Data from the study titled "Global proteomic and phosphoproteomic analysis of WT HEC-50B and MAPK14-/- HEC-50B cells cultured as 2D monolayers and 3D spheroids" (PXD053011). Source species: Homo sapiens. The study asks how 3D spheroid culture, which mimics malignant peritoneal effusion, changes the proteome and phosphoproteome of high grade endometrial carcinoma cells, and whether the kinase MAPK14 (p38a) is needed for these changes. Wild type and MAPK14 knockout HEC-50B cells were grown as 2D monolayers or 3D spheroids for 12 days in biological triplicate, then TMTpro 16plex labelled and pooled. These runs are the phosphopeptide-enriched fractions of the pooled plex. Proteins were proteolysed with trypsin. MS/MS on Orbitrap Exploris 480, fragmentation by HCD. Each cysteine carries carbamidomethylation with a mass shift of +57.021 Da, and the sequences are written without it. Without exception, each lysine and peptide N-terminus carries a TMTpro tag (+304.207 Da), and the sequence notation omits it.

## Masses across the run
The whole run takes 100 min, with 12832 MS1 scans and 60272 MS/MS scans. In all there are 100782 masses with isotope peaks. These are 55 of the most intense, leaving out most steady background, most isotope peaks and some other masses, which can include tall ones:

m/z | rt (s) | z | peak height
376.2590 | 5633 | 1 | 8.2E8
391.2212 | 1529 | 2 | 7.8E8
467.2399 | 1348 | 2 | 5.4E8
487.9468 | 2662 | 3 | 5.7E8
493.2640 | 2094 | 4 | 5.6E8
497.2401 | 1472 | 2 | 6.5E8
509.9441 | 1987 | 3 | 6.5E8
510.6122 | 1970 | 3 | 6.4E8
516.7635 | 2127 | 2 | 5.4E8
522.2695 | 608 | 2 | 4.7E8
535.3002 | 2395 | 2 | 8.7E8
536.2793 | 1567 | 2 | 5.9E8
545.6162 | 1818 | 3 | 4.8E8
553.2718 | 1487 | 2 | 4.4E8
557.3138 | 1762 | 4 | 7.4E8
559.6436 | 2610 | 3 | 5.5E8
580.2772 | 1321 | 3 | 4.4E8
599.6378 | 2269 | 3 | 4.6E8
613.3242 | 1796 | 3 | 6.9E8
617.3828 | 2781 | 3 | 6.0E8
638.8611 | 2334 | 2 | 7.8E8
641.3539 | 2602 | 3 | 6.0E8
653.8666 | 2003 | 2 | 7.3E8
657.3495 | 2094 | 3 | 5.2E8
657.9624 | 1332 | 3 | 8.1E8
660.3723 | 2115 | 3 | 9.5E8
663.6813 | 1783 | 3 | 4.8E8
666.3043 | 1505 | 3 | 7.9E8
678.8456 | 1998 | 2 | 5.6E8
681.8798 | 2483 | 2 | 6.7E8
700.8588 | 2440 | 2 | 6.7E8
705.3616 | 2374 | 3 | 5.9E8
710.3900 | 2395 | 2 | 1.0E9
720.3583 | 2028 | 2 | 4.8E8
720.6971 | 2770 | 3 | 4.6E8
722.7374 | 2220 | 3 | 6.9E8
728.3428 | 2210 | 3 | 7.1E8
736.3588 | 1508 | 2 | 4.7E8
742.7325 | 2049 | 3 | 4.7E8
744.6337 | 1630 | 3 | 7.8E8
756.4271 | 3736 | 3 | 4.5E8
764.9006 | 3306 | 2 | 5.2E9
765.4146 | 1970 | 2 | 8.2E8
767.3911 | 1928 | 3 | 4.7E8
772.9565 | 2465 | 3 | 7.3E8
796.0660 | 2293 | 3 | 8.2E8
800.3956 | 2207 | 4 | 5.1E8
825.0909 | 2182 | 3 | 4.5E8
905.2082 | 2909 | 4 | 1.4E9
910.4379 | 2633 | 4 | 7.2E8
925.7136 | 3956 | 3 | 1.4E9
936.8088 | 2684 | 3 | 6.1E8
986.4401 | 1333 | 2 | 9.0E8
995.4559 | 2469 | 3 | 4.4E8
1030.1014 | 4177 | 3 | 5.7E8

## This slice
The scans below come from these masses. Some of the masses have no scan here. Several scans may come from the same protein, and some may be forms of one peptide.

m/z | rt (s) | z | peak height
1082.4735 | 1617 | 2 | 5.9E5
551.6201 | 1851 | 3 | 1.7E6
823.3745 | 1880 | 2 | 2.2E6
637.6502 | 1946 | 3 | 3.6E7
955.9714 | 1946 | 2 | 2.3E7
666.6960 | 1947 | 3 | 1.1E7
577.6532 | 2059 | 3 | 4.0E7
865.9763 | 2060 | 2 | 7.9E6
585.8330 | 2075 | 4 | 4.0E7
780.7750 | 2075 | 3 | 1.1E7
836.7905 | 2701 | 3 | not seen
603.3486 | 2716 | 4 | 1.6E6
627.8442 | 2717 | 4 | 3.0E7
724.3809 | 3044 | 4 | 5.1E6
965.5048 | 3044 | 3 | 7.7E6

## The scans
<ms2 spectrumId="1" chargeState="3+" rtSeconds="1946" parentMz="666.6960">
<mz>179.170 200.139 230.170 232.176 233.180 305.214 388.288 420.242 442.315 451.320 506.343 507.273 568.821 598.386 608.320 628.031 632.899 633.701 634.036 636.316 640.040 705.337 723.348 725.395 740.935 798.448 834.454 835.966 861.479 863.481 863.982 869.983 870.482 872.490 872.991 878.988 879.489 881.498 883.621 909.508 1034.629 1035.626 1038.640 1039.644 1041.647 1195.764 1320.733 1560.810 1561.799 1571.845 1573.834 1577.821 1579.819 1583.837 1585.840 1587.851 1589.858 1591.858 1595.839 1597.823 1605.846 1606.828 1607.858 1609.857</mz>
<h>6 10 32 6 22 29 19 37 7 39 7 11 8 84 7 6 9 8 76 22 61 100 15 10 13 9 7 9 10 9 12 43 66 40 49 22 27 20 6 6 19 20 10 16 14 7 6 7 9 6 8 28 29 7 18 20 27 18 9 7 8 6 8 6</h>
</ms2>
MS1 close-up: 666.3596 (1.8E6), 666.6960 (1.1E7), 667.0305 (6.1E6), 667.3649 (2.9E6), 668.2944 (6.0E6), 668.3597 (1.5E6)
Marked peaks:
y1 +K 451.320
y2 +K 883.621
y2 2+ 442.315
y3 2+ +Q 506.343
y5 +PS 1195.764
y5 2+ 598.386
b1 +D 420.242
b2 +S 507.273
b3 +E 636.316
y6-H3PO4 2+ 632.899
y8-NH3 1561.799
y8-H3PO4 2+ 740.935
b4-H3PO4 705.337
b8-H3PO4 2+ 725.395
a3 608.320
precursor-H3PO4 3+ 634.036
tag ion 305.214
Peptide call: DSES(ph)PSQKK - near certain
Source protein: Treacle protein (TCOF1, Q13428)

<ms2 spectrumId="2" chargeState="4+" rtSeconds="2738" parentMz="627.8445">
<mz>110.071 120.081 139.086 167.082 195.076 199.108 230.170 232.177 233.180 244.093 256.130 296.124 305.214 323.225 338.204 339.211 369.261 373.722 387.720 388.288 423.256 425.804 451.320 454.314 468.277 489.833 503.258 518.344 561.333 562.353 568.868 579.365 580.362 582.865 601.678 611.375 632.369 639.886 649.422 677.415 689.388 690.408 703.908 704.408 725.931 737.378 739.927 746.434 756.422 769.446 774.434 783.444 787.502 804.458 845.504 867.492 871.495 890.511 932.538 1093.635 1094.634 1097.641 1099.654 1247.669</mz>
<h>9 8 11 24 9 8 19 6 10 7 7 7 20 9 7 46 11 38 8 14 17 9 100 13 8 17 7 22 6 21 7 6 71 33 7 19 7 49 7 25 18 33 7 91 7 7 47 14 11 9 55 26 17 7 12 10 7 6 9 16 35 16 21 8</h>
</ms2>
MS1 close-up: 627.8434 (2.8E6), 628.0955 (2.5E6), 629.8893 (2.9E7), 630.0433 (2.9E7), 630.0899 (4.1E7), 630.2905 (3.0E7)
Marked peaks:
y1 +K 451.320
y2 +E 580.362
y3 +P 677.415
y3 2+ 339.211
b1 2+ +K 369.261
b2 2+ +L 425.804
b3 2+ +G 454.314
b4 2+ +A 489.833
b5 2+ +G 518.344
b6 2+ +E 582.865
b7 2+ +G 611.375
b8 2+ +G 639.886
b9 2+ +E 704.408
b10 2+ +A 739.927
b11 2+ +S 783.444
y2-H2O 562.353
y4-H3PO4 746.434
y4-H3PO4 2+ 373.722
y5-H3PO4 845.504
y5-H3PO4 2+ 423.256
y6-H3PO4 932.538
b11-H2O 2+ 774.434
b13-H3PO4 2+ 867.492
int. GEG 244.093
tag ion 305.214
Peptide call: KLGAGEGGEASVS(ph)PEK - near certain
Source protein: Treacle protein (TCOF1, Q13428)

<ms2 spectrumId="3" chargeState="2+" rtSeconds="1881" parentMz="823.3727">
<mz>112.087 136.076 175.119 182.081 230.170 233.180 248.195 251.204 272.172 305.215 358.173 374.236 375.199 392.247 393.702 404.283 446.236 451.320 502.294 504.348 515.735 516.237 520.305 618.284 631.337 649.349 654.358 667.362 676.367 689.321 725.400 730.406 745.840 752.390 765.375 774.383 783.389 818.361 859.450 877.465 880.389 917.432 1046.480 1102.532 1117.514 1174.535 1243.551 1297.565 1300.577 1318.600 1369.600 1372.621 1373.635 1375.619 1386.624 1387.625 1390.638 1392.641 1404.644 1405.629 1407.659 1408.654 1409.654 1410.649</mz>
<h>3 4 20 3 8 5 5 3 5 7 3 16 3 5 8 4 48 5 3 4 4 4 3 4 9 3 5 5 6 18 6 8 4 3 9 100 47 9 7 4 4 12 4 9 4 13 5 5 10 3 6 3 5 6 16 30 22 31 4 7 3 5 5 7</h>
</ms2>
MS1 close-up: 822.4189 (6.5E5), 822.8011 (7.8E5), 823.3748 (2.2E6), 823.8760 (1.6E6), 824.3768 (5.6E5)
Marked peaks:
y1 +R 175.119
y3 +AE 375.199
y4 +A 446.236
y6 +GD 618.284
y7 +A 689.321
y8 +E 818.361
y9 +V 917.432
y10 +E 1046.480
y11 +A 1117.514
y12 +G 1174.535
y3-NH3 358.173
b3-H3PO4 502.294
b4-H3PO4 631.337
b5-H3PO4 730.406
b6-H3PO4 859.450
b9-H3PO4 1102.532
precursor-H3PO4 2+ 774.383
immonium R-NH3 112.087
tag ion 305.215
Peptide call: S(ph)GAEVEAGDAAER - near certain
Source protein: Isoform 2 of Ribonucleoprotein PTB-binding 1 (RAVER1, Q8IY67-2) (or a close relative)

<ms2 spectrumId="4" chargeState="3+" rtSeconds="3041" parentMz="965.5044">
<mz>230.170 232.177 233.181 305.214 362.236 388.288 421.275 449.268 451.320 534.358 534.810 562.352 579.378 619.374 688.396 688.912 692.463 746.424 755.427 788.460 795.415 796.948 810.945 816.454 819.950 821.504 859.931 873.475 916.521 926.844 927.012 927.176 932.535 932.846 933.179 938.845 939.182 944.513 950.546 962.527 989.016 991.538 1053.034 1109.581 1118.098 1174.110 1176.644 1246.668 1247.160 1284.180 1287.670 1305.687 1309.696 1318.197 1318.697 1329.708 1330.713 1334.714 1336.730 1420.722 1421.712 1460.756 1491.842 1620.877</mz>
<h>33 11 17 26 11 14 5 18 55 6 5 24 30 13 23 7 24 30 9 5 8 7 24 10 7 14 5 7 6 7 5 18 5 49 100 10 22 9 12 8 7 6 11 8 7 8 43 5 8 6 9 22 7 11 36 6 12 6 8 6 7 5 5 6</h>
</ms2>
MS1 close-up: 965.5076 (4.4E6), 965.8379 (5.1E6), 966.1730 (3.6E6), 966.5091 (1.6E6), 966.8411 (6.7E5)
Marked peaks:
y1 +K 451.320
y2 +Q 579.378
y3 +L 692.463
y4 +E 821.504
y5 +E 950.546
y7 +PE 1176.644
y8 +E 1305.687
y9 +D 1420.722
y10 2+ +K 927.012
y11 2+ +A 962.527
b1 +G 362.236
b2 +S 449.268
b3 +L 562.352
b4 +G 619.374
b10 2+ 795.415
b11 2+ +E 859.931
y5-H2O 932.535
y8-H2O 1287.670
y15-H3PO4 2+ 1118.098
b5-H3PO4 688.396
b6-H3PO4 816.454
b7-H3PO4 873.475
b8-H3PO4 944.513
b9-H3PO4 2+ 688.912
b10-H3PO4 1491.842
b10-H3PO4 2+ 746.424
b11-H3PO4 1620.877
b11-H3PO4 2+ 810.945
b15-H3PO4 2+ 1053.034
b16-H3PO4 2+ 1109.581
a2 421.275
a3 534.358
precursor-H3PO4 3+ 932.846
tag ion 305.214
precursor-H3PO4 3+ isotope 933.179
Peptide call: GSLGS(ph)QGAKDEPEEELQK - near certain
Source protein: Treacle protein (TCOF1, Q13428)

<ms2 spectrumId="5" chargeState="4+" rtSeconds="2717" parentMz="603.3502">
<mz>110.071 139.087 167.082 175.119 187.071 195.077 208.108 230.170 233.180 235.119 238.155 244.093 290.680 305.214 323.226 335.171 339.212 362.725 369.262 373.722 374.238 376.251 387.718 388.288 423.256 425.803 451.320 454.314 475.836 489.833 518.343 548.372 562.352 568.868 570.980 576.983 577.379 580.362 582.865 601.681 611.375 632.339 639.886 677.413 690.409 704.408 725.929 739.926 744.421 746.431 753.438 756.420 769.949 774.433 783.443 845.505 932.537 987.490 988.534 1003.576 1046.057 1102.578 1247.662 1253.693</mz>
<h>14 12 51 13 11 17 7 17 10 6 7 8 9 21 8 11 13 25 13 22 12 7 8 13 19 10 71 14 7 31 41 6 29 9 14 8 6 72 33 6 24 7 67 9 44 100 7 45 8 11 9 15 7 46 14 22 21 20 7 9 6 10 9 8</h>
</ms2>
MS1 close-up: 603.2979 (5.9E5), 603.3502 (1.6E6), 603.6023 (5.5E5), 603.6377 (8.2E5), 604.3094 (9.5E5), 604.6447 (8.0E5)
Relative to scan 2, the neutral mass is about 97.98 Da lighter. Shared peaks include that scan's b8 2+, b9 2+, b10 2+, b11 2+, y1, y2, y3 and y3 2+.
Marked peaks:
y1 +K 451.320
y2 +E 580.362
y3 +P 677.413
y3 2+ 339.212
y4 +S(-h2o) 746.431
y4 2+ 373.722
y5 +V 845.505
y5 2+ 423.256
y6 +S 932.537
y7 +A 1003.576
b1 2+ +K 369.262
b2 2+ +L 425.803
b3 2+ +G 454.314
b4 2+ +A 489.833
b5 2+ +G 518.343
b6 2+ +E 582.865
b7 2+ +G 611.375
b8 2+ +G 639.886
b9 2+ +E 704.408
b10 2+ +A 739.926
b11 2+ +S 783.443
y2-H2O 562.352
b11-H2O 2+ 774.433
int. S(-h2o)P-CO 139.087
int. S(-h2o)P 167.082
int. GE 187.071
int. GEG 244.093
tag ion 305.214
Peptide call: KLGAGEGGEASVS(-h2o)PEK - very likely
Source protein: Treacle protein (TCOF1, Q13428)

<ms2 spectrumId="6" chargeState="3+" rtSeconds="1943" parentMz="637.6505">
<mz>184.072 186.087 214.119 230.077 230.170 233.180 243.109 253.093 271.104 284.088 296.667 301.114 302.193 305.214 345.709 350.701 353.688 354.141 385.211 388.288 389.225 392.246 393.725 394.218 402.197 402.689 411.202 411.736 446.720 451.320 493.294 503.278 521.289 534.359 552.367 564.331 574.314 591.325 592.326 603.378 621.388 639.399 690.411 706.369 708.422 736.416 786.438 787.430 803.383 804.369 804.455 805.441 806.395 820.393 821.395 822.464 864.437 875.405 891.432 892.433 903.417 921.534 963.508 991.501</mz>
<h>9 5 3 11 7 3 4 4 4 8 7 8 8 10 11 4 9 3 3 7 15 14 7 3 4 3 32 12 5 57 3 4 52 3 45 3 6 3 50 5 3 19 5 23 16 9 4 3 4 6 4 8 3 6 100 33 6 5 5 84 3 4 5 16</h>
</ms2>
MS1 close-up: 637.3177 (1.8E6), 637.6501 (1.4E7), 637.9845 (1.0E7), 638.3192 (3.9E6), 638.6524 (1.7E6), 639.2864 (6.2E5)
Marked peaks:
y1 +K 451.320
y2 +T 552.367
y3 +S 639.399
y4 +S(ph) 806.395
b1 +S 392.246
b2 +E 521.289
b3 +A 592.326
b4 +N 706.369
b5 +D 821.395
b6 +A 892.433
b7 +V 991.501
y2-H2O 534.359
y3-H2O 621.388
y4-H3PO4 708.422
y5-H3PO4 822.464
y5-NH3 903.417
y5-H3PO4 2+ 411.736
y6-H3PO4 921.534
b2-H2O 503.278
b3-H2O 574.314
b5-H2O 803.383
b5-NH3 804.369
b6-NH3 875.405
a2 493.294
a3 564.331
a6 864.437
a7 963.508
int. AN 186.087
int. VN 214.119
int. ND 230.077
int. AND 301.114
tag ion 305.214
Peptide call: SEANDAVNS(ph)STK - near certain
Source protein: Protein CASC3 (CASC3, O15234)

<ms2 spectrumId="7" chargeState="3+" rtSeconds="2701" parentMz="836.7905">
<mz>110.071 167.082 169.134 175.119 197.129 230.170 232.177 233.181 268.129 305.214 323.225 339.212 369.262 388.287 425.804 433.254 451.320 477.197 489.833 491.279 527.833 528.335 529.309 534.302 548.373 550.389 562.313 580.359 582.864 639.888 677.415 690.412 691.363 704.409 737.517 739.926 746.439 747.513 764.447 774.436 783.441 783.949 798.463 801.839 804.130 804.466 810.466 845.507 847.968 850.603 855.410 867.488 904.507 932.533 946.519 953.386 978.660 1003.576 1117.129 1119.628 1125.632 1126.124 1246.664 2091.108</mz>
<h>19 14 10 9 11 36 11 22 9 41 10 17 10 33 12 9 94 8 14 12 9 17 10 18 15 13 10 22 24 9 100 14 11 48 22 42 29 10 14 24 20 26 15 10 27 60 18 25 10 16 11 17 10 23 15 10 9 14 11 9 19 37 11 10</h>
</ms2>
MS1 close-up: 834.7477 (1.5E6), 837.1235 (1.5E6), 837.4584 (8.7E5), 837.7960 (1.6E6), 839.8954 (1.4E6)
The same neutral mass as scan 2, at another charge. Recurring here: that scan's b8 2+, b9 2+, b10 2+, b11 2+, y1, y2, y3 and y3 2+.
Marked peaks:
y1 +K 451.320
y2 +E 580.359
y3 +P 677.415
y3 2+ 339.212
b1 +K 737.517
b1 2+ 369.262
b2 +L 850.603
b2 2+ 425.804
b4 +GA 978.660
b4 2+ 489.833
b6 2+ +GE 582.864
b8 2+ +GG 639.888
b9 2+ +E 704.409
b10 2+ +A 739.926
b11 2+ +S 783.441
y4-H3PO4 746.439
y5-H3PO4 845.507
y6-H3PO4 932.533
y7-H3PO4 1003.576
y10-H3PO4 1246.664
b11-H2O 2+ 774.436
b13-H3PO4 2+ 867.488
precursor-H3PO4 3+ 804.130
tag ion 305.214
b11 2+ isotope 783.949
precursor-H3PO4 3+ isotope 804.466
Peptide call: KLGAGEGGEASVS(ph)PEK - very likely or KLGAGEGGEAS(ph)VSPEK - long shot
Source protein: Treacle protein (TCOF1, Q13428)

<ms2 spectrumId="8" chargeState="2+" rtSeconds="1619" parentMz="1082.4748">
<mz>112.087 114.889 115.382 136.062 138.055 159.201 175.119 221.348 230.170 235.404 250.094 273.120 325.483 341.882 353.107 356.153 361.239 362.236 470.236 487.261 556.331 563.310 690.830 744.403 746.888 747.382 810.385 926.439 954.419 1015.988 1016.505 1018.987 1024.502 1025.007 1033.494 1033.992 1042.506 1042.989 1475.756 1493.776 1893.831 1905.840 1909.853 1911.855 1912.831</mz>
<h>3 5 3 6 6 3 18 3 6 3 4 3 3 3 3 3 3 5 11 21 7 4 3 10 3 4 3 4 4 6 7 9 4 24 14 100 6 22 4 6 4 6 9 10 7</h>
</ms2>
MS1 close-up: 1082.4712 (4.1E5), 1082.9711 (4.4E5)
Marked peaks:
y1 +R 175.119
y4 +PSQ 487.261
y7 +GSL 744.403
b1 +G 362.236
b4 +GGS 563.310
b8 954.419
y4-NH3 470.236
int. GSAG 273.120
immonium R-NH3 112.087
Peptide call: GGGSCSGSAGGGGS(ph)GSLPSQR - likely or GGGSCSGS(ph)AGGGGSGSLPSQR - long shot
Source protein: Protein CASC3 (CASC3, O15234)

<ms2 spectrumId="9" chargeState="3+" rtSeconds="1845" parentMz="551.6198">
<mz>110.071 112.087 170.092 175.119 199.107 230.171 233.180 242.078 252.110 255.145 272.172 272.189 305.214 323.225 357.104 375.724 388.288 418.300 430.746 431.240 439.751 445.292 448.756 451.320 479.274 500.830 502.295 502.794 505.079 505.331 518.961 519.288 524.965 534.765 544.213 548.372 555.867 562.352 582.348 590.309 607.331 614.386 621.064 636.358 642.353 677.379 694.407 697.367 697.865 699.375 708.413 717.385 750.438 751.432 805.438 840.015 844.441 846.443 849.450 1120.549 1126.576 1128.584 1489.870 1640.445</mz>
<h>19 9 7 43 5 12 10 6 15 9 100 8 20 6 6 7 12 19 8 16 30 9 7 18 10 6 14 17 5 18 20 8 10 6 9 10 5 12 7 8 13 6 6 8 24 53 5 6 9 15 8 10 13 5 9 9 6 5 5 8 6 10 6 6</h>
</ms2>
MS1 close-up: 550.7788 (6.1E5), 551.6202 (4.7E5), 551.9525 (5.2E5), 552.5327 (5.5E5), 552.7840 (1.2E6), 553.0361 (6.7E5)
Marked peaks:
y1 +R 175.119
y2 +P 272.172
b1 +L 418.300
b2 +S 505.331
b3 +G 562.352
b4 +D 677.379
b5 +Q 805.438
y2-NH3 255.145
y5-H3PO4 582.348
y7-H3PO4 750.438
y7-H3PO4 2+ 375.724
y8-H3PO4 2+ 439.751
b10-H3PO4 2+ 642.353
precursor-H3PO4 3+ 518.961
immonium R-NH3 112.087
tag ion 305.214
Peptide call: LSGDQPAART(ph)PR - near certain
Source protein: Treacle protein (TCOF1, Q13428)

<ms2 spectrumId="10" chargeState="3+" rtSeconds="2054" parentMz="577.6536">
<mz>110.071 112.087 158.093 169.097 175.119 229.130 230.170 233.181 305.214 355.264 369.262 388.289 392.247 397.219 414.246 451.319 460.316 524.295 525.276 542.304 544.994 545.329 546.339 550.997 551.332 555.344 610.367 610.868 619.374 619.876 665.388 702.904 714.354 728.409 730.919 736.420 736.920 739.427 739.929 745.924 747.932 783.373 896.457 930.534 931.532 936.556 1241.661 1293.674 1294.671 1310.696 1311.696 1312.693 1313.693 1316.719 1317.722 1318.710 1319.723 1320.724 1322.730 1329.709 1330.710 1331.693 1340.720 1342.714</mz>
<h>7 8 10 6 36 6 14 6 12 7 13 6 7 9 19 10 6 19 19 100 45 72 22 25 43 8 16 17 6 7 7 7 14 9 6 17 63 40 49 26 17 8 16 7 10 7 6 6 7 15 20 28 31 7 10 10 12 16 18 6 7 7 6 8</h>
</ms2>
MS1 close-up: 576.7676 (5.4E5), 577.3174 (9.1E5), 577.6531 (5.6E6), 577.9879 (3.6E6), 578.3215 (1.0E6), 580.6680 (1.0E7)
Marked peaks:
y1 +R 175.119
y4 +PAA 414.246
y5 +Q 542.304
y7 +GD 714.354
b1 2+ +K 369.262
y1-NH3 158.093
y2-NH3 229.130
y4-NH3 397.219
y5-NH3 525.276
y8-H3PO4 783.373
y9-H3PO4 896.457
b3-H3PO4 2+ 460.316
b5-H3PO4 2+ 546.339
b6-H3PO4 2+ 610.367
precursor-H3PO4 3+ 544.994
immonium R-NH3 112.087
tag ion 305.214
precursor-H3PO4 3+ isotope 545.329
b6-H3PO4 2+ isotope 610.868
Peptide call: KLS(ph)GDQPAAR - near certain
Source protein: Treacle protein (TCOF1, Q13428)

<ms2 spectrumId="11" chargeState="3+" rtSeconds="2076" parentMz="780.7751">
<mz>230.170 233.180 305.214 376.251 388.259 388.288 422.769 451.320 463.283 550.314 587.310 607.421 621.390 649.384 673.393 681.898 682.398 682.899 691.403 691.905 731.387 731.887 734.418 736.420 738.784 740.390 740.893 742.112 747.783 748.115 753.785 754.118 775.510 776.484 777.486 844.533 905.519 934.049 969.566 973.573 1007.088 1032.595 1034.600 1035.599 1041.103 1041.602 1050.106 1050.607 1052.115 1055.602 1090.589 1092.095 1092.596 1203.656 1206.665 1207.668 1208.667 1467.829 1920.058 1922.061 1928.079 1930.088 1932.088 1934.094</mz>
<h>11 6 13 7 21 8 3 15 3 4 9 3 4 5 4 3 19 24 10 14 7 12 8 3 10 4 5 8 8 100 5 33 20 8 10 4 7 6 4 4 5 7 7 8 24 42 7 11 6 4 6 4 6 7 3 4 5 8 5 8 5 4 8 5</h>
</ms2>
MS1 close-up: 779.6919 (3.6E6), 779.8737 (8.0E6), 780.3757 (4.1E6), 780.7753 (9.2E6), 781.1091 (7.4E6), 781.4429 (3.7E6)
Marked peaks:
y1 +K 451.320
y2 +R 607.421
y4 +PA 775.510
y4 2+ 388.259
b1 +A 376.251
b2 +S 463.283
b3 +S 550.314
b4 +V 649.384
b5 +S 736.420
y5-H3PO4 844.533
y5-H3PO4 2+ 422.769
y6-H3PO4 973.573
y12-H3PO4 2+ 934.049
b9-H3PO4 1467.829
b9-H3PO4 2+ 734.418
a4 621.390
precursor-H3PO4 3+ 748.115
tag ion 305.214
Peptide call: ASSVSTKES(ph)PARK - near certain
Source protein: Treacle protein (TCOF1, Q13428)

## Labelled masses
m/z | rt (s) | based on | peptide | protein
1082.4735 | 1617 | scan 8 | GGGSCSGSAGGGGS(ph)GSLPSQR (site uncertain) | CASC3
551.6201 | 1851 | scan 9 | LSGDQPAART(ph)PR | TCOF1
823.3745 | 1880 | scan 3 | S(ph)GAEVEAGDAAER | RAVER1 (or a close relative)
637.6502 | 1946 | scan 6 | SEANDAVNS(ph)STK | CASC3
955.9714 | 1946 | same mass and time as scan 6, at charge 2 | SEANDAVNS(ph)STK | CASC3
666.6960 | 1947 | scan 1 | DSES(ph)PSQKK | TCOF1
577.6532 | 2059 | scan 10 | KLS(ph)GDQPAAR | TCOF1
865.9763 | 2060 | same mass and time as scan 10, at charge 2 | KLS(ph)GDQPAAR | TCOF1
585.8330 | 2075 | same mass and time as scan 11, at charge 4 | ASSVSTKES(ph)PARK | TCOF1
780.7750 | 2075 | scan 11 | ASSVSTKES(ph)PARK | TCOF1
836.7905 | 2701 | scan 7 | KLGAGEGGEASVS(ph)PEK (site uncertain) | TCOF1
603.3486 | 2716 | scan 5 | KLGAGEGGEASVS(-h2o)PEK | TCOF1
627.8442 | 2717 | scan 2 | KLGAGEGGEASVS(ph)PEK | TCOF1
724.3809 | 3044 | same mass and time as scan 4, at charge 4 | GSLGS(ph)QGAKDEPEEELQK | TCOF1
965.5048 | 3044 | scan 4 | GSLGS(ph)QGAKDEPEEELQK | TCOF1

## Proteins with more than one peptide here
- Scans 1, 2, 4, 5, 7, 9, 10 and 11: 6 peptides of Treacle protein (TCOF1, Q13428). These scans cover residues 225-237, 1348-1360, 1366-1381, 1406-1423 and 1468-1476 of its 1488 residues.
- Scans 6 and 8: 2 peptides of Protein CASC3 (CASC3, O15234). These scans cover residues 32-52 and 117-128 of its 703 residues.